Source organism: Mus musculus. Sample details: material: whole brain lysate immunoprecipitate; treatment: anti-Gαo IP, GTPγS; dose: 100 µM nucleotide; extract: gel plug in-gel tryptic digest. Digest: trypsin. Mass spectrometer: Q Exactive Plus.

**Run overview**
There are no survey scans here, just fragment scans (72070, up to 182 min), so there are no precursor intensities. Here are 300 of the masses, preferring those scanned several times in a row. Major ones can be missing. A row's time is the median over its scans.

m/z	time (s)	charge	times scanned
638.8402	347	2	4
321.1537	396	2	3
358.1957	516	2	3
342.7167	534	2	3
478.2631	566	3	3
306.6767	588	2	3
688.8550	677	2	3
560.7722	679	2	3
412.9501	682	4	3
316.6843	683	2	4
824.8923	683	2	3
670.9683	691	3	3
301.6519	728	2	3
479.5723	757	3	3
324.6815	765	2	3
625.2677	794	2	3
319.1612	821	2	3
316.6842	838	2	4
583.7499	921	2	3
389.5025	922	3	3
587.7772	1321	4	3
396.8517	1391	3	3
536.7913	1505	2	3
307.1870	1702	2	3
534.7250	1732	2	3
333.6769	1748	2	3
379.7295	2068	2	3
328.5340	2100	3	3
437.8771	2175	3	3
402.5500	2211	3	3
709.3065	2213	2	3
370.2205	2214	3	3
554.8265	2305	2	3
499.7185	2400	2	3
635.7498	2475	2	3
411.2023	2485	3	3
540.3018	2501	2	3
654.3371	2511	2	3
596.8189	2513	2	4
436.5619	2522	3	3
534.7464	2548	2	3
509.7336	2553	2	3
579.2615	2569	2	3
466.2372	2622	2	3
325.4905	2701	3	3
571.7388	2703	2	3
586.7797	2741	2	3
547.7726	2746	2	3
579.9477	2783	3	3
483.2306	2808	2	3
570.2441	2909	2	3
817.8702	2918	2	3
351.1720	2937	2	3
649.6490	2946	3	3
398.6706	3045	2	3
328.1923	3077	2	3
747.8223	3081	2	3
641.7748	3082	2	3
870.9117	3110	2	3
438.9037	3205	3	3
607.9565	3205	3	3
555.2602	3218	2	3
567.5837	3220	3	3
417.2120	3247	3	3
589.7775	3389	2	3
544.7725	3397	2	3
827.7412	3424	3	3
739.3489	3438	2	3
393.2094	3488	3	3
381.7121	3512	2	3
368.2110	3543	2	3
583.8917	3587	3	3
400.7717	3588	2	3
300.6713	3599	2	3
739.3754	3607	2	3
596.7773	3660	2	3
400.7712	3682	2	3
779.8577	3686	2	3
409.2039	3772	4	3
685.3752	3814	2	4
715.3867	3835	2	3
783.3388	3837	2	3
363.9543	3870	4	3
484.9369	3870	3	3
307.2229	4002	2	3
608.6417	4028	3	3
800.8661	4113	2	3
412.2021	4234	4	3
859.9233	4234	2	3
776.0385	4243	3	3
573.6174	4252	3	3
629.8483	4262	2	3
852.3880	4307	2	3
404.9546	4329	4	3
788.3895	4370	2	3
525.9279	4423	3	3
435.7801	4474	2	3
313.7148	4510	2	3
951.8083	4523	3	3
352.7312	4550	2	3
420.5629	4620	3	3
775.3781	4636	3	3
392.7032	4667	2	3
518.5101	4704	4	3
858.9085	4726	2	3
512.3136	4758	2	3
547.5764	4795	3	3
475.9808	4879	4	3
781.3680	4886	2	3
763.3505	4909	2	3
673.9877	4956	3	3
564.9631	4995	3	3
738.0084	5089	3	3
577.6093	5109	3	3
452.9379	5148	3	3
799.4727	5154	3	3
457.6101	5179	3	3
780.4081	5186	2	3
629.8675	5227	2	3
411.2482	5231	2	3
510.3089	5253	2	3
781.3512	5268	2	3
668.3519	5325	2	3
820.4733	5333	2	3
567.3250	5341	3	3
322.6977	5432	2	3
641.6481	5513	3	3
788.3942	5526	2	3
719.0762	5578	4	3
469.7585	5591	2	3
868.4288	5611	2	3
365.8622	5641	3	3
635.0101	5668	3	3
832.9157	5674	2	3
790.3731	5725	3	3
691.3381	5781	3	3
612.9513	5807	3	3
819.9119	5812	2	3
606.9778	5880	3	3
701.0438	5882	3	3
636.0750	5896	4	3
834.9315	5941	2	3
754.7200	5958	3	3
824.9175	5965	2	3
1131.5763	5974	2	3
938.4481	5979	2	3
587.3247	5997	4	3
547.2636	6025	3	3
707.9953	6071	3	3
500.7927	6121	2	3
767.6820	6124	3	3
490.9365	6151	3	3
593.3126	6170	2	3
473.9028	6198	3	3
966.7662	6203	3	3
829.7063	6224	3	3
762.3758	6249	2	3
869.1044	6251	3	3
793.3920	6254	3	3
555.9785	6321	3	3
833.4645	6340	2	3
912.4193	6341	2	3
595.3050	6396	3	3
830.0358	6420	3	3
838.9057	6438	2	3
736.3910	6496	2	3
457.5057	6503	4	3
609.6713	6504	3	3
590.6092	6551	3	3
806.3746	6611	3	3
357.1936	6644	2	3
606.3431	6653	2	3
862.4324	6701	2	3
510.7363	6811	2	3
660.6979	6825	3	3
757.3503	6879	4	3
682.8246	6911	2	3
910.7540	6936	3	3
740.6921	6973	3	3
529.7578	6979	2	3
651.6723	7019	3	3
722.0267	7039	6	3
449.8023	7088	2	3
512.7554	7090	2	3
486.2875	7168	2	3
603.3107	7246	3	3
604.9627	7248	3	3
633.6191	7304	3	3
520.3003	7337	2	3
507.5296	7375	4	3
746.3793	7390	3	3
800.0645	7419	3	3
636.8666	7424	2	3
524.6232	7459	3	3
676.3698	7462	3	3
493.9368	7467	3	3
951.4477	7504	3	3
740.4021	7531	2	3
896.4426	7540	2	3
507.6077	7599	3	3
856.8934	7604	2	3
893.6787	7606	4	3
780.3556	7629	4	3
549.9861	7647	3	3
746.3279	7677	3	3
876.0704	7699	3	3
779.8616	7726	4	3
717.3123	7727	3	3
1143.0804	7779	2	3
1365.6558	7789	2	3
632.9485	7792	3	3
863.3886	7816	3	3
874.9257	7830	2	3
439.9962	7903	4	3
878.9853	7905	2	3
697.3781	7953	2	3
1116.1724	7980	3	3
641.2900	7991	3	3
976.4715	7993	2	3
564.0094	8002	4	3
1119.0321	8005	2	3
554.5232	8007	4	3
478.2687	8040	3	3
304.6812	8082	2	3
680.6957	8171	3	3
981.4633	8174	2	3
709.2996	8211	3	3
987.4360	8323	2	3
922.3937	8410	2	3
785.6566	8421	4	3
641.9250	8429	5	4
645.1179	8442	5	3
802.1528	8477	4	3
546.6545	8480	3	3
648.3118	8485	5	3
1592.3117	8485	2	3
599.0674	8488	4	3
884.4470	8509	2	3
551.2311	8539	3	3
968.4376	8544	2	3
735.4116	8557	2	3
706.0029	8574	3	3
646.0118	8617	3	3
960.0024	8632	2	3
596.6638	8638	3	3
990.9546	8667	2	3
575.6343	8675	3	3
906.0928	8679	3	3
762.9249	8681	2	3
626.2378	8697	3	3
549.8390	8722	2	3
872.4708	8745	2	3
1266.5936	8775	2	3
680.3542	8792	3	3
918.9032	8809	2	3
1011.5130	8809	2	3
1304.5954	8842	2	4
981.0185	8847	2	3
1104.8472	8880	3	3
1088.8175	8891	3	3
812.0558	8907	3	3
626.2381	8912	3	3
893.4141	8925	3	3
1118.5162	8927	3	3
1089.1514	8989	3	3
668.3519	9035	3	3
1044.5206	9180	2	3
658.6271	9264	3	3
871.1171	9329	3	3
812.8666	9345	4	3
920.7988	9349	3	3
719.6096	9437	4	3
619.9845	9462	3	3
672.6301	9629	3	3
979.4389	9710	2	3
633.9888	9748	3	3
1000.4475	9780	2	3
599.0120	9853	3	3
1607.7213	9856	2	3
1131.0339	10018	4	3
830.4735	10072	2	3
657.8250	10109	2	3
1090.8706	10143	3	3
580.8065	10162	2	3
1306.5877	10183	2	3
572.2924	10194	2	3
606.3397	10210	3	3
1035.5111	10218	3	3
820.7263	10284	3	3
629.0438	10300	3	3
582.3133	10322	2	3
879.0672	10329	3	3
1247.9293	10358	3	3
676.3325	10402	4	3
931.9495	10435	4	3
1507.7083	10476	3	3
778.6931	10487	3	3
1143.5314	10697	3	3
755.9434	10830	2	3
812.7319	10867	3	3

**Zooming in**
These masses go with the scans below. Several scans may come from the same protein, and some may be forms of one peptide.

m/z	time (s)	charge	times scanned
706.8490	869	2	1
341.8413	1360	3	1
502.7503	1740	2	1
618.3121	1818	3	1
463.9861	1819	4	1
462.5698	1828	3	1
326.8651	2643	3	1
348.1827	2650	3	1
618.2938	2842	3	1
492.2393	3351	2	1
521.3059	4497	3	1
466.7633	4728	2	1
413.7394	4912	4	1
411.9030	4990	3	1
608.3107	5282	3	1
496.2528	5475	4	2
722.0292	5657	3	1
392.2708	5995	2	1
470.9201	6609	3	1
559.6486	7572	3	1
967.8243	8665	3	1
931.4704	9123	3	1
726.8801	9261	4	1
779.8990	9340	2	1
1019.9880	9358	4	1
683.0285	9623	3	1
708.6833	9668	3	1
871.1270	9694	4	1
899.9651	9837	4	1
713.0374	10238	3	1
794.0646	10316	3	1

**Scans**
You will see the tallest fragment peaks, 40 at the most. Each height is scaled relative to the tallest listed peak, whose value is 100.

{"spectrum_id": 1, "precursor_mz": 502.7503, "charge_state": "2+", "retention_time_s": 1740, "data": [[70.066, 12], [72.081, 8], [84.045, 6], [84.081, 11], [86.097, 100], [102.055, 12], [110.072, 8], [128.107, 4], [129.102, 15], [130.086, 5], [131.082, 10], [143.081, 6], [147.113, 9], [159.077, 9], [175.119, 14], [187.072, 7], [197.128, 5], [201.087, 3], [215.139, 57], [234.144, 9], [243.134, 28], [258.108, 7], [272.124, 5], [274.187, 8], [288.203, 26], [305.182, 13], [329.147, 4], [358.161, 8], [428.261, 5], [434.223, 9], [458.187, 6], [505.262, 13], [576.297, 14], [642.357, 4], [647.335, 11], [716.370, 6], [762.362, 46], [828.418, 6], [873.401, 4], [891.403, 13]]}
Ions assigned:
| m/z | ion |
|---|---|
| 86.097 | imm. L/I |
| 215.139 | a2 |
| 762.362 | y8 |
| 243.134 | b2 |
| 129.102 | y1-H2O |
| 576.297 | y6 |
| 305.182 | y3 |
| 891.403 | y9 |
| 505.262 | y5 |
| 102.055 | imm. E |
| 84.081 | imm. K-NH3 |
| 647.335 | y7 |
| 131.082 | internal-AS-CO |
| 147.113 | y1 |
| 434.223 | y4 |
| 159.077 | internal-AS |
| 234.144 | y2 |
| 358.161 | b3 |
| 187.072 | internal-DA |
| 258.108 | internal-DAA |
| 143.081 | internal-AA |
| 84.045 | imm. E-H2O |
| 130.086 | y1-NH3 |
| 272.124 | internal-AAE |
| 873.401 | y9-H2O |
| 329.147 | internal-DAAA |
| 201.087 | internal-AE |
Matches:
1. LEDAAAEASK [99%]
Protein: Serine/threonine-protein kinase MRCK beta (Cdc42bpb, Q7TT50)

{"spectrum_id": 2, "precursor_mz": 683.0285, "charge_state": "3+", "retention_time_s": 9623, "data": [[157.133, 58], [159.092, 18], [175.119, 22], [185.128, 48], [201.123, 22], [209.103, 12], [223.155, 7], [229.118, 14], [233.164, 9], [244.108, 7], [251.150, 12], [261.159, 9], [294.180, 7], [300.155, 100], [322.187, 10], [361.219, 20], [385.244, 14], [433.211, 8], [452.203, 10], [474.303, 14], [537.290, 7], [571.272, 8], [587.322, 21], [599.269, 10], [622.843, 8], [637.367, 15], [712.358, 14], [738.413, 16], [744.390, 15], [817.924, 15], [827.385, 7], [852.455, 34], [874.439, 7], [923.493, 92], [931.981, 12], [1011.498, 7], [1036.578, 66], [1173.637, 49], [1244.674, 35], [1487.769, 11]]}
Ions assigned:
| m/z | ion |
|---|---|
| 300.155 | b3 |
| 923.493 | y8 |
| 1036.578 | y9 |
| 157.133 | a2 |
| 1173.637 | y10 |
| 185.128 | b2 |
| 1244.674 | y11 |
| 852.455 | y7 |
| 201.123 | internal-IS |
| 175.119 | y1 |
| 587.322 | y10^2+ |
| 361.219 | y3 |
| 159.092 | imm. W |
| 738.413 | y6 |
| 637.367 | y5 |
| 744.390 | y13^2+ |
| 817.924 | y14^2+ |
| 474.303 | y4 |
| 229.118 | internal-DL |
| 251.150 | internal-HL |
| 931.981 | y16^2+ |
| 209.103 | internal-AH |
| 1487.769 | y13 |
| 322.187 | internal-AHL |
| 452.203 | internal-GWAH |
| 261.159 | internal-LF |
| 233.164 | internal-LF-CO |
| 622.843 | y11^2+ |
| 433.211 | internal-DLFG |
| 874.439 | b8 |
| 244.108 | internal-GW |
| 223.155 | internal-HL-CO |
| 1011.498 | b9 |
Matches:
1. LADLFGWAHLANTYISVR [99%]
Protein: Gamma-adducin (Add3, Q9QYB5)

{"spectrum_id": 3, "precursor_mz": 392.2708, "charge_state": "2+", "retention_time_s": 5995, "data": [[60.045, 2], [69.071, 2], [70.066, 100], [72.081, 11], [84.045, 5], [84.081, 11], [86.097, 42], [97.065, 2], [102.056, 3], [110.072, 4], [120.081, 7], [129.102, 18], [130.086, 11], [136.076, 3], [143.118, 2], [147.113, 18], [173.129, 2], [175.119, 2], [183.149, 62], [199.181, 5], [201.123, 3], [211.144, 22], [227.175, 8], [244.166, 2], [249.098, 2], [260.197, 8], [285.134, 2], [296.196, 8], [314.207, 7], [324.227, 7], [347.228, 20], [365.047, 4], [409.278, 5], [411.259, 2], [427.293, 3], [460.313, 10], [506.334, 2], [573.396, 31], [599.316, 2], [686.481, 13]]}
Ions assigned:
| m/z | ion |
|---|---|
| 70.066 | a1 |
| 183.149 | a2 |
| 86.097 | imm. L/I |
| 573.396 | y5 |
| 211.144 | b2 |
| 347.228 | y3 |
| 129.102 | y1-H2O |
| 147.113 | y1 |
| 686.481 | y6 |
| 84.081 | imm. K-NH3 |
| 130.086 | y1-NH3 |
| 460.313 | y4 |
| 227.175 | internal-LL |
| 260.197 | y2 |
| 296.196 | internal-LLS-H2O |
| 314.207 | internal-LLS |
| 324.227 | b3 |
| 199.181 | internal-LL-CO |
| 201.123 | internal-LS |
| 427.293 | internal-LLLS |
| 173.129 | internal-LS-CO |
| 506.334 | b5-H2O |
| 60.045 | imm. S |
Matches:
1. [Delta:H(2)C(2)]-ALLLSLK [85%]
Protein: Vacuolar protein sorting-associated protein 45 (Vps45, P97390) (or a close relative)

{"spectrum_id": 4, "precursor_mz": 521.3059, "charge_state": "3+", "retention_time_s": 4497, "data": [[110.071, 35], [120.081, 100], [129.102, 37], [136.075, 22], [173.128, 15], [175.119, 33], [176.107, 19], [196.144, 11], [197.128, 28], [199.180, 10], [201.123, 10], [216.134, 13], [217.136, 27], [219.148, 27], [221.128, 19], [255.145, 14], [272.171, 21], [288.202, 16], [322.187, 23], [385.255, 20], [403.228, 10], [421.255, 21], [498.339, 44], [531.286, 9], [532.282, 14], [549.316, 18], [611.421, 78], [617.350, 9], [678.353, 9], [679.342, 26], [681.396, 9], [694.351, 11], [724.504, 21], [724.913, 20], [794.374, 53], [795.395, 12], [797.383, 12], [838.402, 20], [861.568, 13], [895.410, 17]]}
Ions assigned:
| m/z | ion |
|---|---|
| 611.421 | y5 |
| 498.339 | y4 |
| 110.071 | imm. H |
| 175.119 | y1 |
| 724.504 | y6 |
| 272.171 | y2 |
| 838.402 | b7 |
| 385.255 | y3 |
| 724.913 | y12^2+ |
| 173.128 | a2 |
| 255.145 | y2-NH3 |
| 861.568 | y7 |
| 201.123 | b2 |
| 681.396 | y11^2+ |
| 617.350 | y10^2+ |
Matches:
1. ISKEQDHIIIIPR [99%]
Protein: Gamma-adducin (Add3, Q9QYB5)

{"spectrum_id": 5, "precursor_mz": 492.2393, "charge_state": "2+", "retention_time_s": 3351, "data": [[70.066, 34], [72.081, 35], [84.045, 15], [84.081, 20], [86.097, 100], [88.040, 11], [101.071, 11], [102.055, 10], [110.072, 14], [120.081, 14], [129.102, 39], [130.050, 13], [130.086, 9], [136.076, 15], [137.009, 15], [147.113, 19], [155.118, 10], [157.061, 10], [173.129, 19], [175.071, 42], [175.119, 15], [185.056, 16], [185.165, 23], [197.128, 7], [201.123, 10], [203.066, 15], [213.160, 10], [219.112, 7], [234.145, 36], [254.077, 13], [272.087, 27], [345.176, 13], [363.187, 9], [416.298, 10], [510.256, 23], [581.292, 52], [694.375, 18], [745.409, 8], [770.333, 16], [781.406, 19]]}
Ions assigned:
| m/z | ion |
|---|---|
| 86.097 | imm. L/I |
| 581.292 | y5 |
| 175.071 | a2 |
| 129.102 | y1-H2O |
| 234.145 | y2 |
| 272.087 | b3-H2O |
| 510.256 | y4 |
| 84.081 | imm. K-NH3 |
| 781.406 | y7 |
| 173.129 | internal-SL-CO |
| 147.113 | y1 |
| 694.375 | y6 |
| 185.056 | b2-H2O |
| 84.045 | imm. E-H2O |
| 203.066 | b2 |
| 120.081 | imm. F |
| 345.176 | y3-H2O |
| 88.040 | a1 |
| 201.123 | internal-SL |
| 102.055 | imm. E |
| 130.086 | y1-NH3 |
| 363.187 | y3 |
| 219.112 | internal-AF |
Matches:
1. DSSLAFESK [99%]
Protein: Serine/threonine-protein kinase MRCK beta (Cdc42bpb, Q7TT50)

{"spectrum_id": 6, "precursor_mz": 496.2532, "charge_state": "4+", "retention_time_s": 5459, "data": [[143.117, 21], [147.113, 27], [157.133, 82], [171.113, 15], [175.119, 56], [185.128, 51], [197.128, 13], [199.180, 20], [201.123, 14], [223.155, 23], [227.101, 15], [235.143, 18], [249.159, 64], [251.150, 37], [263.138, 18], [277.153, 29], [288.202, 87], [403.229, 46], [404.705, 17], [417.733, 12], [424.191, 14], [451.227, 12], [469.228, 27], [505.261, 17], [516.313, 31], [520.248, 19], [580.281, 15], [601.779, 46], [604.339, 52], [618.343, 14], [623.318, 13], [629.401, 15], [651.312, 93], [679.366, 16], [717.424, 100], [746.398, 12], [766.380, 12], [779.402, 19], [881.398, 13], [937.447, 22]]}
Ions assigned: -
Matches: none found

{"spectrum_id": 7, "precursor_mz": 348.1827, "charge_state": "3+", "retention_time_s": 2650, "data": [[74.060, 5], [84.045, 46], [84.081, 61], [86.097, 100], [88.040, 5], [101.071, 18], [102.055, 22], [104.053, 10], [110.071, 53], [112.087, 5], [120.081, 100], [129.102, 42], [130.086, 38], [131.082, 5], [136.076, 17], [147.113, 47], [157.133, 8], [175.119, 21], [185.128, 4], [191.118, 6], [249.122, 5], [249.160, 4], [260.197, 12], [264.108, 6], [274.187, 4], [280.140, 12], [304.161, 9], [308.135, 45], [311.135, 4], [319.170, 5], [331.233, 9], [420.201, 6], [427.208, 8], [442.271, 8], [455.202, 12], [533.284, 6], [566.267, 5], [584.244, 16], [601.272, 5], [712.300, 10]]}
Ions assigned:
| m/z | ion |
|---|---|
| 86.097 | imm. L/I |
| 84.081 | imm. K-NH3 |
| 147.113 | y1 |
| 129.102 | y1-H2O |
| 130.086 | y1-NH3 |
| 584.244 | b7 |
| 104.053 | imm. M |
| 712.300 | b9 |
| 331.233 | y3 |
| 442.271 | y5-NH3 |
| 74.060 | y1^2+ |
Matches:
1. MGPGSGPGALAK [85%]
Protein: Protein bassoon (Bsn, O88737)

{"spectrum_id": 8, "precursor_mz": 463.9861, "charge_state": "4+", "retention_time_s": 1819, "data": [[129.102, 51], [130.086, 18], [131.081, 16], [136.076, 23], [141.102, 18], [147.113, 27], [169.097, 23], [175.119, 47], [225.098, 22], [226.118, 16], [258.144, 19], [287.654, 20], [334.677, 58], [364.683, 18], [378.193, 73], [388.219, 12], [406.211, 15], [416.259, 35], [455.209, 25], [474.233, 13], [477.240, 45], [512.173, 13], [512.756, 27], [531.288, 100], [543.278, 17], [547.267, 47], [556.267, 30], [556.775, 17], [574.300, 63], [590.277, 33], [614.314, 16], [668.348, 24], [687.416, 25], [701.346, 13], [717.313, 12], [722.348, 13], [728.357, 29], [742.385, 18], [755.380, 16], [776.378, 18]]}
Ions assigned:
| m/z | ion |
|---|---|
| 574.300 | y5 |
| 129.102 | y1-H2O |
| 547.267 | b10-H2O^2+ |
| 556.267 | b10^2+ |
| 728.357 | b6 |
| 512.756 | b9^2+ |
| 147.113 | y1 |
| 287.654 | y5^2+ |
| 258.144 | y2-NH3 |
| 742.385 | y7 |
| 364.683 | b6^2+ |
| 130.086 | y1-NH3 |
| 406.211 | y3 |
Matches:
1. HEARPHPQASPAPAMQK [90%]
Protein: Protein bassoon (Bsn, O88737)

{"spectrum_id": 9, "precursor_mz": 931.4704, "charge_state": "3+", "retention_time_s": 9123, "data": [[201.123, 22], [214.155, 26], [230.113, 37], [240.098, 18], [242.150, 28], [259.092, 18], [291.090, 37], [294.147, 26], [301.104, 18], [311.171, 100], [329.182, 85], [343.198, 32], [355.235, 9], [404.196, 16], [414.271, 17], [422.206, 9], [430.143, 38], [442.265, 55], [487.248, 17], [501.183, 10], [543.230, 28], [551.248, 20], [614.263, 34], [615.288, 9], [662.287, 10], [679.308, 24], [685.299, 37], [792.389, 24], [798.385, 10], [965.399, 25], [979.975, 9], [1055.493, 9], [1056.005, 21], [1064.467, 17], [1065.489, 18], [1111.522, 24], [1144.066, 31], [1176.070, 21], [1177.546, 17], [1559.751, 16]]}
Ions assigned:
| m/z | ion |
|---|---|
| 311.171 | b3-H2O |
| 329.182 | b3 |
| 442.265 | b4 |
| 230.113 | internal-TQ |
| 343.198 | internal-TQI |
| 1144.066 | y19-CH4SO^2+ |
| 242.150 | internal-QI |
| 214.155 | internal-QI-CO |
| 294.147 | y2 |
| 792.389 | y6 |
| 679.308 | y5 |
| 201.123 | b2 |
| 1176.070 | y19^2+ |
| 551.248 | y4 |
| 414.271 | a4 |
| 487.248 | y4-CH4SO |
| 404.196 | y3-H2O |
| 422.206 | y3 |
| 1055.493 | y17^2+ |
| 355.235 | internal-QIL |
Matches:
1. VTQILQSPAFREDLEC[Carbamidomethyl]LIQEQM[Oxidation]K [90%]
Protein: Gamma-adducin (Add3, Q9QYB5)

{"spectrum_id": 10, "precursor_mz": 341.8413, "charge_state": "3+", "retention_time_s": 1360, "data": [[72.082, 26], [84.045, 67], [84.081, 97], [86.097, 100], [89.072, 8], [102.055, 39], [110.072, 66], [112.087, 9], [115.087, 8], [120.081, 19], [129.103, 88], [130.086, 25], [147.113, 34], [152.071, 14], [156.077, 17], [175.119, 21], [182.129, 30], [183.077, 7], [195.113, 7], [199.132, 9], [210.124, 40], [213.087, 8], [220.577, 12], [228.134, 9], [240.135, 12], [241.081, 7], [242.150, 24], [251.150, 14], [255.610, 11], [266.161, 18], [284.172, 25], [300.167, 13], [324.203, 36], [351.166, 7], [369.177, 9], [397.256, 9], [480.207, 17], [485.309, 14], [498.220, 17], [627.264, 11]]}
Ions assigned:
| m/z | ion |
|---|---|
| 86.097 | imm. L/I |
| 84.081 | imm. K-NH3 |
| 129.103 | y1-H2O |
| 84.045 | a1 |
| 110.072 | imm. H |
| 102.055 | imm. E |
| 147.113 | y1 |
| 284.172 | y2 |
| 130.086 | y1-NH3 |
| 266.161 | y2-H2O |
| 498.220 | b4 |
| 480.207 | b4-H2O |
| 251.150 | internal-LH |
| 627.264 | b5 |
| 369.177 | b3 |
| 397.256 | y3 |
| 199.132 | y3^2+ |
| 213.087 | a2 |
| 241.081 | b2 |
| 351.166 | b3-H2O |
Matches:
1. [Gln->pyro-Glu]-QEKEELHK [99%]
Protein: Serine/threonine-protein kinase MRCK beta (Cdc42bpb, Q7TT50)

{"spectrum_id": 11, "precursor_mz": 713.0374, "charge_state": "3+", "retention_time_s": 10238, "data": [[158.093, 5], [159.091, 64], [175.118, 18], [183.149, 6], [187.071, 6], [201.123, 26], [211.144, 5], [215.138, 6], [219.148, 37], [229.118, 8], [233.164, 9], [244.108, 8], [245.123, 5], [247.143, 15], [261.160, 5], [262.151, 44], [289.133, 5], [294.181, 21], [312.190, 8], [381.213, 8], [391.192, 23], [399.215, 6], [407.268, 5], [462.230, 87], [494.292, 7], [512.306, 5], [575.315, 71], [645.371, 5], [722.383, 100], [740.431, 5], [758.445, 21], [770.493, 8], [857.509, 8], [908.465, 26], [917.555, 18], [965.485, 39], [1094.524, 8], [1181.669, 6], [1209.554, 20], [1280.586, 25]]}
Ions assigned:
| m/z | ion |
|---|---|
| 722.383 | y6 |
| 462.230 | y4 |
| 575.315 | y5 |
| 159.091 | imm. W |
| 262.151 | y2 |
| 965.485 | y8 |
| 219.148 | a2 |
| 908.465 | y7 |
| 1280.586 | y11 |
| 391.192 | y3 |
| 294.181 | internal-PLT-H2O |
| 758.445 | b7 |
| 1209.554 | y10 |
| 175.118 | y1 |
| 247.143 | b2 |
| 233.164 | internal-FI-CO |
| 857.509 | b8 |
| 1094.524 | y9 |
| 312.190 | internal-PLT |
| 244.108 | internal-GW |
| 215.138 | internal-LT |
| 183.149 | internal-PL-CO |
| 187.071 | internal-AD |
| 245.123 | y2-NH3 |
| 261.160 | internal-FI |
| 158.093 | y1-NH3 |
| 740.431 | b7-H2O |
| 211.144 | internal-PL |
Matches:
1. FVSPLTLVADEGWFIAESR [99%]
Protein: Glycerophosphocholine cholinephosphodiesterase ENPP6 (Enpp6, Q8BGN3)

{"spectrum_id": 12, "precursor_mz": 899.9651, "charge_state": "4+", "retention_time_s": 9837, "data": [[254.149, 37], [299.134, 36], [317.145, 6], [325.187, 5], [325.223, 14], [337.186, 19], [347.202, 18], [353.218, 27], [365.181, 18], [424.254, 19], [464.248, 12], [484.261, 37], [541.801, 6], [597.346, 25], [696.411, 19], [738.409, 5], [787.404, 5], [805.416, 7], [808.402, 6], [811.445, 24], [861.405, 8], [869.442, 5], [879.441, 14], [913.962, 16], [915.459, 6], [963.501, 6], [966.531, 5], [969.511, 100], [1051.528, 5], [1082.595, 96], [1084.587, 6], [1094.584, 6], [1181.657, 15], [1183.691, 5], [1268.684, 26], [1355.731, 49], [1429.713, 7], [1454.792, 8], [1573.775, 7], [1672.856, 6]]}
Ions assigned:
| m/z | ion |
|---|---|
| 969.511 | y9 |
| 1082.595 | y10 |
| 1355.731 | y13 |
| 484.261 | y4 |
| 254.149 | internal-PGV |
| 299.134 | b3-H2O |
| 353.218 | internal-PGVV |
| 1268.684 | y12 |
| 597.346 | y5 |
| 811.445 | y7 |
| 696.411 | y6 |
| 424.254 | internal-PGVVA |
| 347.202 | y3 |
| 1181.657 | y11 |
| 1454.792 | y14 |
| 317.145 | b3 |
| 541.801 | y10^2+ |
Matches:
1. STQPGVVASQVLDLRDEEFAVSSVLASDVIHATR [90%]
Protein: Serine/threonine-protein kinase MRCK beta (Cdc42bpb, Q7TT50)

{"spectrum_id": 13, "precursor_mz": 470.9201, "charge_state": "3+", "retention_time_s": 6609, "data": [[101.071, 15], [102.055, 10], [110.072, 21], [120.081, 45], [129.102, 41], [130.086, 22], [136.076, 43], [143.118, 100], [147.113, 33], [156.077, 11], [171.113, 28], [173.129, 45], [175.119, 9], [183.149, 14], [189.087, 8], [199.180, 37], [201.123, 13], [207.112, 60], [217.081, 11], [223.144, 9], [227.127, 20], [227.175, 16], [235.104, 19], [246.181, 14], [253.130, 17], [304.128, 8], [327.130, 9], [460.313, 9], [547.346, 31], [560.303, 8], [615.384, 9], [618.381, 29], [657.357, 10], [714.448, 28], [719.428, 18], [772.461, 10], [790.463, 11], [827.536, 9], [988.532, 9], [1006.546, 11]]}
Ions assigned:
| m/z | ion |
|---|---|
| 143.118 | a2 |
| 120.081 | imm. F |
| 173.129 | internal-LS-CO |
| 129.102 | y1-H2O |
| 147.113 | y1 |
| 547.346 | y5 |
| 618.381 | y6 |
| 171.113 | b2 |
| 130.086 | y1-NH3 |
| 719.428 | y7 |
| 246.181 | y2 |
| 201.123 | internal-LS |
| 217.081 | internal-SE |
| 790.463 | y8 |
| 1006.546 | y10 |
| 102.055 | imm. E |
| 772.461 | y8-H2O |
| 460.313 | y4 |
| 988.532 | y10-H2O |
| 189.087 | internal-ST |
Matches:
1. GLSFSEATASTLVK [99%]
Protein: Gamma-adducin (Add3, Q9QYB5)

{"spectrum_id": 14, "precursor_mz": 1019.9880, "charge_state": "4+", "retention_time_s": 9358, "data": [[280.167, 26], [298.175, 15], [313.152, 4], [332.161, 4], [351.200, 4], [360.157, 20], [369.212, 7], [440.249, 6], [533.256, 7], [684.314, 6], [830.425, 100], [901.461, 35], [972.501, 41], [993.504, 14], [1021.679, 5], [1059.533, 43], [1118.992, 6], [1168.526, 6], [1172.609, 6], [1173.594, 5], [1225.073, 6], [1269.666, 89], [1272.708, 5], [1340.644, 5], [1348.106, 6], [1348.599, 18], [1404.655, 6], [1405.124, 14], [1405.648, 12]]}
Ions assigned:
| m/z | ion |
|---|---|
| 830.425 | y7 |
| 1269.666 | y12 |
| 1059.533 | y10 |
| 972.501 | y9 |
| 901.461 | y8 |
| 280.167 | internal-PLS-H2O |
| 360.157 | internal-LMD |
| 1348.599 | b25^2+ 13C |
| 298.175 | internal-PLS |
| 533.256 | y4 |
| 369.212 | internal-PLSA |
| 1172.609 | y11 |
| 440.249 | internal-PLSAA |
| 1348.106 | b25^2+ |
| 1404.655 | b26^2+ |
| 1118.992 | b21^2+ |
| 1168.526 | b22^2+ |
| 1225.073 | b23^2+ |
| 313.152 | internal-NPT |
| 332.161 | b3 |
Matches:
1. MISNPTNFNHVAHMGPGDGMQVLMDLPLSAAPTVQEEK [90%]
Protein: Serine/threonine-protein kinase MRCK beta (Cdc42bpb, Q7TT50)

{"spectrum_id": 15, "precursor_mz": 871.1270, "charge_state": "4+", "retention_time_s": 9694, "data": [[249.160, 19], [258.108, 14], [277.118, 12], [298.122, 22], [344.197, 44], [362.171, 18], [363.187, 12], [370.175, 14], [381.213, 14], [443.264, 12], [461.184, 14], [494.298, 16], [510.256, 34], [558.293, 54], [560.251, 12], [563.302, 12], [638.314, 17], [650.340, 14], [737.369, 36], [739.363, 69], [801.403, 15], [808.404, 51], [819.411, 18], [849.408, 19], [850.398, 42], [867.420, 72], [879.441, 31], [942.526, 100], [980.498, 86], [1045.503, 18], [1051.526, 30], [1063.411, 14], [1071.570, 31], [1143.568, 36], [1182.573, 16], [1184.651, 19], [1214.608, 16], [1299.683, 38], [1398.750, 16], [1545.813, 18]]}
Ions assigned: -
Matches: not identified

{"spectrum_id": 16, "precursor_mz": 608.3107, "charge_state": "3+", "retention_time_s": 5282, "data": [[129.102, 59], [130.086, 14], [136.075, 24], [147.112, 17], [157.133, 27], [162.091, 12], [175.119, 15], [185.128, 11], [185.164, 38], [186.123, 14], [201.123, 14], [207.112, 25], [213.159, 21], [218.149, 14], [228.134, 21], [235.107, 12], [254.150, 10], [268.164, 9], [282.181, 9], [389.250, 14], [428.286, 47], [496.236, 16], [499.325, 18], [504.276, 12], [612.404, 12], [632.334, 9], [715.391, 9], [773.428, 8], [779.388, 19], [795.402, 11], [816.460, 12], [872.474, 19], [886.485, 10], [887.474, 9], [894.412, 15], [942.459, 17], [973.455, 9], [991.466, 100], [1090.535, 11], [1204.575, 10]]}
Ions assigned:
| m/z | ion |
|---|---|
| 991.466 | y9 |
| 129.102 | y1-H2O |
| 207.112 | a2 |
| 779.388 | y7 |
| 147.112 | y1 |
| 496.236 | y9^2+ |
| 894.412 | y8 |
| 130.086 | y1-NH3 |
| 235.107 | b2 |
| 1090.535 | y10 |
| 1204.575 | y11 |
| 973.455 | y9-H2O |
Matches:
1. FSGTILNVPDTSDNSKK [90%]
Protein: Serine/threonine-protein kinase MRCK beta (Cdc42bpb, Q7TT50)

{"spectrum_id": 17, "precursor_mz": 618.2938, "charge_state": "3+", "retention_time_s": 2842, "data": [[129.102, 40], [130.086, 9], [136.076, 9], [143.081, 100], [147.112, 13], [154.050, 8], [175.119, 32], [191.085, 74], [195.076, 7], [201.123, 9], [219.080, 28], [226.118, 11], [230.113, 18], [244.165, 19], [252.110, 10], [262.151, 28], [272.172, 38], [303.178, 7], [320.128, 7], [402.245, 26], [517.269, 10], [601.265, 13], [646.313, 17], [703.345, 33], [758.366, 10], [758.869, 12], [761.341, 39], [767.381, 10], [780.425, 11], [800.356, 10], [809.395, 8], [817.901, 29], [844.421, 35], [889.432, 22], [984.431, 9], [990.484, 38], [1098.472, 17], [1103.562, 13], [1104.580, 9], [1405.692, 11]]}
Ions assigned:
| m/z | ion |
|---|---|
| 191.085 | a2 |
| 761.341 | y6 |
| 990.484 | y8 |
| 703.345 | y12^2+ |
| 175.119 | y1 |
| 817.901 | y14^2+ |
| 219.080 | b2 |
| 402.245 | y3 |
| 889.432 | y7 |
| 230.113 | internal-TQ |
| 646.313 | y5 |
| 1103.562 | y9 |
| 758.869 | y13-NH3^2+ |
| 1405.692 | y12 |
| 517.269 | y4 |
| 758.366 | y13-H2O^2+ |
| 767.381 | y13^2+ |
| 809.395 | y14-NH3^2+ |
| 303.178 | y2 |
| 320.128 | b3 |
Matches:
1. SMTQSNTLTKDEDVQR [99%]
Protein: Serine/threonine-protein kinase MRCK beta (Cdc42bpb, Q7TT50)

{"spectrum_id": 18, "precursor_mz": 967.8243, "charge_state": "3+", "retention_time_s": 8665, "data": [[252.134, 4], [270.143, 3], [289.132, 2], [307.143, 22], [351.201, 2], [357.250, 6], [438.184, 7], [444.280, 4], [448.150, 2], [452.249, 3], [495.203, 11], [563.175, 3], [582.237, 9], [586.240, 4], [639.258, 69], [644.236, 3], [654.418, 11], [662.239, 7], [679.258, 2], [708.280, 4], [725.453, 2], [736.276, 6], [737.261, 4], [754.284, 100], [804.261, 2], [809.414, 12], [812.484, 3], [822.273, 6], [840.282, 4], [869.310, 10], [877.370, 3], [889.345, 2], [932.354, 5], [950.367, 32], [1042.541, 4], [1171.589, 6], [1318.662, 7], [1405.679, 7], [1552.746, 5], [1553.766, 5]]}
Ions assigned:
| m/z | ion |
|---|---|
| 809.414 | b7 |
| 654.418 | y6 |
| 1405.679 | y13 |
| 1318.662 | y12 |
| 357.250 | y3 |
| 1171.589 | y11 |
| 1552.746 | y14 |
| 1042.541 | y10 |
| 444.280 | y4 |
| 812.484 | y8 |
| 725.453 | y7 |
Matches:
1. HKSDVEIPATVTAFSFEDDSAPLSPLK [90%]
Protein: Gamma-adducin (Add3, Q9QYB5)

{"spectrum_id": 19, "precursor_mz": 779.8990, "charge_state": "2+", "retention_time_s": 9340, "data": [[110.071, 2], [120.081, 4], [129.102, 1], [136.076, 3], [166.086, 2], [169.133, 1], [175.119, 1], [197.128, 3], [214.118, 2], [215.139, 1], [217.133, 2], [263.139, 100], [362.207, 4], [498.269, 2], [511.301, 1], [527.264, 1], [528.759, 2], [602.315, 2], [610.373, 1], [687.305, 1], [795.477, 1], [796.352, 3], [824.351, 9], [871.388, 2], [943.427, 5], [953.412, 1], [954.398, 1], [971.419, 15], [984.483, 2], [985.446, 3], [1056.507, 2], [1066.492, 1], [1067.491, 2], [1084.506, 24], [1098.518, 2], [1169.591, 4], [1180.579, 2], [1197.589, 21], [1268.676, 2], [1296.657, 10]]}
Ions assigned: -
Matches: none found

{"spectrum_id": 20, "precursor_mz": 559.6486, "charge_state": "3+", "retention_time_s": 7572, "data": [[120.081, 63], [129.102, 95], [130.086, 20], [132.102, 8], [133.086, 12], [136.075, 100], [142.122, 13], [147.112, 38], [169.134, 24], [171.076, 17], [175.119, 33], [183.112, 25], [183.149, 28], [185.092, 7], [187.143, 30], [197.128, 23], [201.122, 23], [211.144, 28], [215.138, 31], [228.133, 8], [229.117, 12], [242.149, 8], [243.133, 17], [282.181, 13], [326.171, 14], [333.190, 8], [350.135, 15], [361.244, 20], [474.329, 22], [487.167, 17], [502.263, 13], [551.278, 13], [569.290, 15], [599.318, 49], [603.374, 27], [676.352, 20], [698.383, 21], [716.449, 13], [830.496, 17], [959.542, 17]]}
Ions assigned:
| m/z | ion |
|---|---|
| 129.102 | y1-H2O |
| 147.112 | y1 |
| 215.138 | b2 |
| 187.143 | a2 |
| 603.374 | y5 |
| 197.128 | b2-H2O |
| 474.329 | y4 |
| 130.086 | y1-NH3 |
| 361.244 | y3 |
| 830.496 | y7 |
| 959.542 | y8 |
| 716.449 | y6 |
Matches:
1. LTTSTTIENIEITIK [99%]
Protein: Gamma-adducin (Add3, Q9QYB5)

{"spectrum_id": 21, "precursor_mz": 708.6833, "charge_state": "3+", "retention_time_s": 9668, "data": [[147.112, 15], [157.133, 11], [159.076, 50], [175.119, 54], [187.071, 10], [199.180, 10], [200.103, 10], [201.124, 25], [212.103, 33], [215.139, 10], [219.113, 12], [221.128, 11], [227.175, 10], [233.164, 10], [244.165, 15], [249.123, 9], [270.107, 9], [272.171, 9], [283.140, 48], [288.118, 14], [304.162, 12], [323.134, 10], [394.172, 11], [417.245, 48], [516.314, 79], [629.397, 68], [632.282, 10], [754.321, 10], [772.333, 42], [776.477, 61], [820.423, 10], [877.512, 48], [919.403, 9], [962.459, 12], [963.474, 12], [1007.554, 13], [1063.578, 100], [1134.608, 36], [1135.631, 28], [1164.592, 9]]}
Ions assigned:
| m/z | ion |
|---|---|
| 1063.578 | y9 |
| 516.314 | y4 |
| 629.397 | y5 |
| 175.119 | y1 |
| 159.076 | b2 |
| 283.140 | internal-PNA |
| 877.512 | y7 |
| 417.245 | y3 |
| 772.333 | b8 |
| 1134.608 | y10 |
| 212.103 | internal-PN |
| 288.118 | b3 |
| 304.162 | y2 |
| 219.113 | internal-AF |
| 221.128 | internal-TF-CO |
| 187.071 | internal-GE |
| 754.321 | b8-H2O |
| 200.103 | internal-AAG |
| 632.282 | internal-PNAMAF |
| 249.123 | internal-TF |
| 919.403 | b9 |
| 270.107 | b3-H2O |
Matches:
1. SAEPNAMAFAAGETFLVLER [99%]
Protein: NCK-interacting protein with SH3 domain (Nckipsd, Q9ESJ4)

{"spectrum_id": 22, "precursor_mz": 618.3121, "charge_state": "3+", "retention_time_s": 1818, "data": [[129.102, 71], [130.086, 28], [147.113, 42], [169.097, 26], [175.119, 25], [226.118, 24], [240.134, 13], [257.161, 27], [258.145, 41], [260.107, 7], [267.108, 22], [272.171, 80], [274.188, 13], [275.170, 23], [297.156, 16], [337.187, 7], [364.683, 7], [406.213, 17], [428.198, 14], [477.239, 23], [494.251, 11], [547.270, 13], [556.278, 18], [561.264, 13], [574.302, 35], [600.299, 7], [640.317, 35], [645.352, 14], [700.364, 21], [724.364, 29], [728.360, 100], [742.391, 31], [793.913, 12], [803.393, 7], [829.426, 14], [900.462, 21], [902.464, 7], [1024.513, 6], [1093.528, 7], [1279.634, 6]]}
The same neutral mass as scan 8, at another charge and at about the same time. Shared peaks include scan 8's b6, b6^2+, b10^2+, y1, y3, y5 and y7.
Ions assigned:
| m/z | ion |
|---|---|
| 728.360 | b6 |
| 129.102 | y1-H2O |
| 147.113 | y1 |
| 258.145 | y2-NH3 |
| 574.302 | y5 |
| 640.317 | b12^2+ |
| 742.391 | y7 |
| 724.364 | b14^2+ |
| 130.086 | y1-NH3 |
| 257.161 | y2-H2O |
| 169.097 | internal-PA |
| 226.118 | internal-PQ |
| 477.239 | b8^2+ |
| 275.170 | y2 |
| 267.108 | b2 |
| 700.364 | a6 |
| 900.462 | y9 |
| 556.278 | b10^2+ |
| 406.213 | y3 |
| 297.156 | internal-PQA |
| 829.426 | y8 |
| 428.198 | internal-PAMQ |
| 547.270 | b10-H2O^2+ |
| 240.134 | internal-APA |
| 793.913 | y15^2+ |
| 494.251 | b4 |
| 364.683 | b6^2+ |
| 260.107 | internal-MQ |
| 1093.528 | b10-H2O |
| 337.187 | internal-PAPA |
| 1279.634 | b12 |
| 1024.513 | b9 |
Matches:
1. HEARPHPQASPAPAMQK [99%]
Protein: Protein bassoon (Bsn, O88737)

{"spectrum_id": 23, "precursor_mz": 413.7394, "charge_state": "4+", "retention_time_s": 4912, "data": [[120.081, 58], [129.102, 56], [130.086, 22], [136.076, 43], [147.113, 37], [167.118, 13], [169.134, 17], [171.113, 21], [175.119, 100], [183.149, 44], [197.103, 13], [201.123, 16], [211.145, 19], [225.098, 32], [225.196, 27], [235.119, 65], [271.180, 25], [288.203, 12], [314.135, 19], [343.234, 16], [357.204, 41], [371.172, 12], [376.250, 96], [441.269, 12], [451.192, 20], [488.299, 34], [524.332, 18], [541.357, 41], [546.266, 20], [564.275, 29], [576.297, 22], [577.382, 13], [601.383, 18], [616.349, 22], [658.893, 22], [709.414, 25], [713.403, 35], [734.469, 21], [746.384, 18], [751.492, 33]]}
Ions assigned:
| m/z | ion |
|---|---|
| 175.119 | y1 |
| 376.250 | y6^2+ |
| 235.119 | b2 |
| 183.149 | internal-PL-CO |
| 541.357 | y4 |
| 488.299 | y8^2+ |
| 751.492 | y6 |
| 225.098 | internal-SH |
| 564.275 | b5 |
| 709.414 | y12^2+ |
| 271.180 | y4^2+ |
| 658.893 | y11^2+ |
| 734.469 | y6-NH3 |
| 546.266 | b5-H2O |
| 451.192 | b4 |
| 314.135 | internal-PTD |
| 211.145 | internal-PL |
| 601.383 | y10^2+ |
| 524.332 | y4-NH3 |
| 746.384 | b7-H2O |
| 201.123 | internal-LS |
| 197.103 | internal-SH-CO |
| 577.382 | internal-PLPLR |
Matches:
1. HPTDLLSHPLPLRR [99%]
Protein: Protein bassoon (Bsn, O88737)

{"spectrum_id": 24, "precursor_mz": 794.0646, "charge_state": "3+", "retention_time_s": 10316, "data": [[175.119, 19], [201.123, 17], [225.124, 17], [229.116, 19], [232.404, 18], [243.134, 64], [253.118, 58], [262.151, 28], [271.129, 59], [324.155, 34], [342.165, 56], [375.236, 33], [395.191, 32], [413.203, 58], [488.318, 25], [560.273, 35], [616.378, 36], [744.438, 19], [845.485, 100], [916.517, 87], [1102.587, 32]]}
Ions assigned:
| m/z | ion |
|---|---|
| 845.485 | y7 |
| 916.517 | y8 |
| 243.134 | a2 |
| 271.129 | b2 |
| 253.118 | b2-H2O |
| 413.203 | b4 |
| 342.165 | b3 |
| 616.378 | y5 |
| 560.273 | b5 |
| 324.155 | b3-H2O |
| 375.236 | y3 |
| 1102.587 | y10 |
| 395.191 | b4-H2O |
| 262.151 | y2 |
| 488.318 | y4 |
| 744.438 | y6 |
| 175.119 | y1 |
| 201.123 | internal-LS |
Matches:
1. [Acetyl]-EVAAFAQFGSDLDAATQQLLSR [90%]
Protein: ATP synthase F(1) complex subunit alpha, mitochondrial (Atp5f1a, Q03265)

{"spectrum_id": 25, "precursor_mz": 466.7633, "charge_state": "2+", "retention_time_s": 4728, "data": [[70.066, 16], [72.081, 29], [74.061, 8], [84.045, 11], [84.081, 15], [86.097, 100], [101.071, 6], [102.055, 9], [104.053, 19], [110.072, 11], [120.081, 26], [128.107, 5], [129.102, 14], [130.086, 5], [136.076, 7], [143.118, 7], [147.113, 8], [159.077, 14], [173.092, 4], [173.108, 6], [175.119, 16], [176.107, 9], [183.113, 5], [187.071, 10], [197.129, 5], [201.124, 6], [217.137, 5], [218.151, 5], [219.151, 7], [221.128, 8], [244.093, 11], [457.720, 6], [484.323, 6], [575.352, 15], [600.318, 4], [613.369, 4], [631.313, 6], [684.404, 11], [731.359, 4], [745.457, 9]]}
Ions assigned:
| m/z | ion |
|---|---|
| 86.097 | imm. L/I |
| 72.081 | imm. V |
| 120.081 | imm. F |
| 70.066 | imm. P |
| 175.119 | y1 |
| 684.404 | y6 |
| 84.045 | imm. E-H2O |
| 102.055 | imm. E |
| 74.061 | imm. T |
| 221.128 | a2 |
| 484.323 | y4 |
| 197.129 | internal-VP |
| 173.092 | internal-TA |
| 613.369 | y5 |
Matches:
1. FTAEVPIR [99%]
Protein: Autophagy-related protein 2 homolog B (Atg2b, Q80XK6)

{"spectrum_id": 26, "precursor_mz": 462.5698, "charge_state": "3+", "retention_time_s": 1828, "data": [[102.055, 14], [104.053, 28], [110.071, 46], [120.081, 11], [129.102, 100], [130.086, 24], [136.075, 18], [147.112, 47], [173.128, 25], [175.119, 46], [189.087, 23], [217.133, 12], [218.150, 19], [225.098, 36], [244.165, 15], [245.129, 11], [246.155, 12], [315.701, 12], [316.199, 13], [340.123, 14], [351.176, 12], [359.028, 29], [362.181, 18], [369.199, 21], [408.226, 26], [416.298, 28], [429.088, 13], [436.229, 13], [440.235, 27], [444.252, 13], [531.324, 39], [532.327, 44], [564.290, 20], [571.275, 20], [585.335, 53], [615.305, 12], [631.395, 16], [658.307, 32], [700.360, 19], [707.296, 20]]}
Ions assigned:
| m/z | ion |
|---|---|
| 175.119 | y1 |
| 110.071 | imm. H |
| 658.307 | y6 |
| 104.053 | imm. M |
| 440.235 | y4 |
| 369.199 | y3 |
| 571.275 | y5 |
| 615.305 | b7 |
Matches:
1. AGSKPSSLSMAHGR [90%]
Protein: Protein bassoon (Bsn, O88737)

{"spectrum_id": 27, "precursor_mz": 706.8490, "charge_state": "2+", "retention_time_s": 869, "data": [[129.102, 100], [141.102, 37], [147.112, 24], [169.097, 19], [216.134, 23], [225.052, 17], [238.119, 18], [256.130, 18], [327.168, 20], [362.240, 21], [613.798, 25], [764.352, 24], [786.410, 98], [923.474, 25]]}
Ions assigned:
| m/z | ion |
|---|---|
| 129.102 | y1-H2O |
| 786.410 | y7 |
| 141.102 | a2 |
| 613.798 | y11-H2O^2+ |
| 923.474 | y8 |
| 764.352 | b7 |
| 147.112 | y1 |
| 216.134 | internal-SK |
| 362.240 | y3 |
| 327.168 | b4 |
| 169.097 | b2 |
| 256.130 | b3 |
| 238.119 | b3-H2O |
Matches:
1. APSAYHHASESKK [99%]
Protein: Protein bassoon (Bsn, O88737)

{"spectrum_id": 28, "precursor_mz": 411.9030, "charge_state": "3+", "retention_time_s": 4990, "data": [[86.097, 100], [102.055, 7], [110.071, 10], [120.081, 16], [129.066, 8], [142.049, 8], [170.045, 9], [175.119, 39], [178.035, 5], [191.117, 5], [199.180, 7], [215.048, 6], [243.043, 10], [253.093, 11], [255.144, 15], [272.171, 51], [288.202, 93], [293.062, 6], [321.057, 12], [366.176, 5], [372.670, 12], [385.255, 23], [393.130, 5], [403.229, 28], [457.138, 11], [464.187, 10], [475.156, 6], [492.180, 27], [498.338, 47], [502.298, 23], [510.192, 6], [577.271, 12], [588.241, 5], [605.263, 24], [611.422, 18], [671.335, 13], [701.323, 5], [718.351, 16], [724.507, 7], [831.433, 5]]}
Relative to scan 4, this peptide measures about 328.21 Da lighter. Recurring here: scan 4's y1, y2, y3, y4, y5 and y6. Moved by the same mass: that scan's b7 to 510.192 (b4 here).
Ions assigned:
| m/z | ion |
|---|---|
| 86.097 | imm. L/I |
| 272.171 | y2 |
| 498.338 | y4 |
| 175.119 | y1 |
| 492.180 | b4-H2O |
| 605.263 | b5-H2O |
| 385.255 | y3 |
| 611.422 | y5 |
| 718.351 | b6-H2O |
| 255.144 | y2-NH3 |
| 253.093 | internal-DH |
| 110.071 | imm. H |
| 724.507 | y6 |
| 102.055 | a1 |
| 510.192 | b4 |
| 831.433 | b7-H2O |
| 366.176 | internal-DHI |
Matches:
1. EQDHIIIIPR [99%]
Protein: Gamma-adducin (Add3, Q9QYB5)

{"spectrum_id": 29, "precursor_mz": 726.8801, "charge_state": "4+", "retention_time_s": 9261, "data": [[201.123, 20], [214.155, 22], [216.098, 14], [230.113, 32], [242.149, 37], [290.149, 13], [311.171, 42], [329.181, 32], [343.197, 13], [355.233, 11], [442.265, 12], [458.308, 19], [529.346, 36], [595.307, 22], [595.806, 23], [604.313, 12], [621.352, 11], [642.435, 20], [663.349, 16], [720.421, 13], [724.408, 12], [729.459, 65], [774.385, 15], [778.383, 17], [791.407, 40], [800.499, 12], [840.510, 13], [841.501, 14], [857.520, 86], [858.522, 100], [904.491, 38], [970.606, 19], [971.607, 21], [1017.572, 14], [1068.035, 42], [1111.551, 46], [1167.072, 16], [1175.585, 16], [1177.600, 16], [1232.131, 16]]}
Against scan 9, the neutral mass is about 112.10 Da heavier. The peaks in common include that scan's b2, b3 and b4. Moved by the same mass, divided by the ion's charge: that scan's y4 to 663.349 (y5 here), y5 to 791.407 (y6 here), y6 to 904.491 (y7 here), y17^2+ to 1111.551 (y18^2+ here), y19^2+ to 1232.131 (y20^2+ here).
Ions assigned:
| m/z | ion |
|---|---|
| 1111.551 | y18^2+ |
| 1068.035 | y17^2+ |
| 311.171 | b3-H2O |
| 791.407 | y6 |
| 904.491 | y7 |
| 329.181 | b3 |
| 201.123 | b2 |
| 1175.585 | y19^2+ |
| 663.349 | y5 |
| 1177.600 | y9 |
| 1232.131 | y20^2+ |
| 1167.072 | y19-NH3^2+ |
| 774.385 | y6-NH3 |
| 1017.572 | y8 |
| 343.197 | internal-TQI |
| 442.265 | b4 |
| 621.352 | b11^2+ |
| 355.233 | internal-QIL |
Matches:
1. VTQILQSPAFREDLEC[Carbamidomethyl]LIQEQMKK [99%]
Protein: Gamma-adducin (Add3, Q9QYB5)

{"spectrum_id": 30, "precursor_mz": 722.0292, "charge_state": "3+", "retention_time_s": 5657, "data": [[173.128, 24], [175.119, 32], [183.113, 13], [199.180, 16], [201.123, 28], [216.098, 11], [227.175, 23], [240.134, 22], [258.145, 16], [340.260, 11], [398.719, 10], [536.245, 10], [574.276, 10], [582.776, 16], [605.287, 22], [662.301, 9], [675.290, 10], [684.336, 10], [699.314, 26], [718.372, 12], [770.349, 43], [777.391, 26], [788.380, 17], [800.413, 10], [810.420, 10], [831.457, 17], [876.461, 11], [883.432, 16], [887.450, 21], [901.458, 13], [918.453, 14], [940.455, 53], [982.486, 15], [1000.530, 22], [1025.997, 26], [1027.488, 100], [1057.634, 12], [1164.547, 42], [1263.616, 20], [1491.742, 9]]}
Ions assigned:
| m/z | ion |
|---|---|
| 1027.488 | y9 |
| 940.455 | y8 |
| 770.349 | y6 |
| 1164.547 | y10 |
| 175.119 | y1 |
| 201.123 | b2 |
| 1025.997 | y19^2+ |
| 699.314 | y5 |
| 173.128 | a2 |
| 1000.530 | b10 |
| 240.134 | b3-H2O |
| 1263.616 | y11 |
| 788.380 | b8 |
| 258.145 | b3 |
| 883.432 | y7 |
| 582.776 | y10^2+ |
| 982.486 | y18^2+ |
| 918.453 | y16^2+ |
| 901.458 | b9 |
| 183.113 | b2-H2O |
| 216.098 | internal-SGA |
| 810.420 | y14^2+ |
| 684.336 | y19^3+ |
| 536.245 | y4 |
Matches:
1. ISGASEKDIVHSGLAYTMER [99%]
Protein: Glutamate dehydrogenase 1, mitochondrial (Glud1, P26443)

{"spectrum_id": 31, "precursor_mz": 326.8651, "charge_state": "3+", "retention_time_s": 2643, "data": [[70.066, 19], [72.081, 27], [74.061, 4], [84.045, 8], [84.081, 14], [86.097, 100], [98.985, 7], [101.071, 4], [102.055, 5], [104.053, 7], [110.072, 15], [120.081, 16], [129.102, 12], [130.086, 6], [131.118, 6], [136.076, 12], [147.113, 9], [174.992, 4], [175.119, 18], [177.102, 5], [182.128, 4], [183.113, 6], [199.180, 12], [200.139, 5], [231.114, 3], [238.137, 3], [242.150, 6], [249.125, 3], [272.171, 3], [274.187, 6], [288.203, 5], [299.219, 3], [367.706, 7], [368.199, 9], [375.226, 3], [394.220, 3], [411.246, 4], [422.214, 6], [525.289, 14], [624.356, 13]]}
Ions assigned:
| m/z | ion |
|---|---|
| 86.097 | imm. L/I |
| 72.081 | imm. V |
| 175.119 | y1 |
| 110.072 | imm. H |
| 525.289 | y4 |
| 624.356 | y5 |
| 199.180 | a2 |
| 368.199 | y6-NH3^2+ |
| 84.045 | imm. Q-NH3 |
| 274.187 | y2 |
| 242.150 | internal-LQ |
| 411.246 | y3 |
| 101.071 | imm. Q |
| 394.220 | y3-NH3 |
Matches:
1. LLQVNHVR [99%]
Protein: Glutamate receptor-interacting protein 1 (Grip1, Q925T6)

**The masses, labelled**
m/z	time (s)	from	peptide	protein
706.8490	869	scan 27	APSAYHHASESKK	Bsn
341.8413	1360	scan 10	[Gln->pyro-Glu]-QEKEELHK	Cdc42bpb
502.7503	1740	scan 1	LEDAAAEASK	Cdc42bpb
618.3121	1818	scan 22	HEARPHPQASPAPAMQK	Bsn
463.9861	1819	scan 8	HEARPHPQASPAPAMQK	Bsn
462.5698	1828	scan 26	AGSKPSSLSMAHGR	Bsn
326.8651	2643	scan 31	LLQVNHVR	Grip1
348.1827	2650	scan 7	MGPGSGPGALAK	Bsn
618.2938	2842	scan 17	SMTQSNTLTKDEDVQR	Cdc42bpb
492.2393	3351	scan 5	DSSLAFESK	Cdc42bpb
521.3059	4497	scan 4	ISKEQDHIIIIPR	Add3
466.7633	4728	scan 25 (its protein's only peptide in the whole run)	FTAEVPIR	Atg2b (rests on one peptide)
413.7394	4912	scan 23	HPTDLLSHPLPLRR	Bsn
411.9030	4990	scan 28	EQDHIIIIPR	Add3
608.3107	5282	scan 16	FSGTILNVPDTSDNSKK	Cdc42bpb
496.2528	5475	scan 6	no label	-
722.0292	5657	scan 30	ISGASEKDIVHSGLAYTMER	Glud1
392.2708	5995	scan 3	[Delta:H(2)C(2)]-ALLLSLK	Vps45 (or a close relative)
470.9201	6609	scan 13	GLSFSEATASTLVK	Add3
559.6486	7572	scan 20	LTTSTTIENIEITIK	Add3
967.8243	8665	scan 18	HKSDVEIPATVTAFSFEDDSAPLSPLK	Add3
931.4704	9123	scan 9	VTQILQSPAFREDLEC[Carbamidomethyl]LIQEQM[Oxidation]K	Add3
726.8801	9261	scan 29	VTQILQSPAFREDLEC[Carbamidomethyl]LIQEQMKK	Add3
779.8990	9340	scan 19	no label	-
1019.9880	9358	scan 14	MISNPTNFNHVAHMGPGDGMQVLMDLPLSAAPTVQEEK	Cdc42bpb
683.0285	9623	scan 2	LADLFGWAHLANTYISVR	Add3
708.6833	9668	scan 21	SAEPNAMAFAAGETFLVLER	Nckipsd
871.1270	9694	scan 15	no label	-
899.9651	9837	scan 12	STQPGVVASQVLDLRDEEFAVSSVLASDVIHATR	Cdc42bpb
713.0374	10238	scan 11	FVSPLTLVADEGWFIAESR	Enpp6
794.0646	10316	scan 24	[Acetyl]-EVAAFAQFGSDLDAATQQLLSR	Atp5f1a

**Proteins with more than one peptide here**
- Scans 1, 5, 10, 12, 14, 16 and 17: 7 peptides of Serine/threonine-protein kinase MRCK beta (Cdc42bpb, Q7TT50). These scans cover residues 417-432, 540-547, 633-642, 902-910, 1137-1170, 1531-1547 and 1584-1621 of its 1713 residues.
- Scans 2, 4, 9, 13, 18, 20, 28 and 29: 8 peptides of Gamma-adducin (Add3, Q9QYB5). These scans cover residues 58-81, 147-191, 400-426 and 649-663 of its 706 residues.
- Scans 7, 8, 22, 23, 26 and 27: 5 peptides of Protein bassoon (Bsn, O88737). These scans cover residues 418-429, 2052-2065, 3489-3502, 3686-3702 and 3720-3732 of its 3942 residues.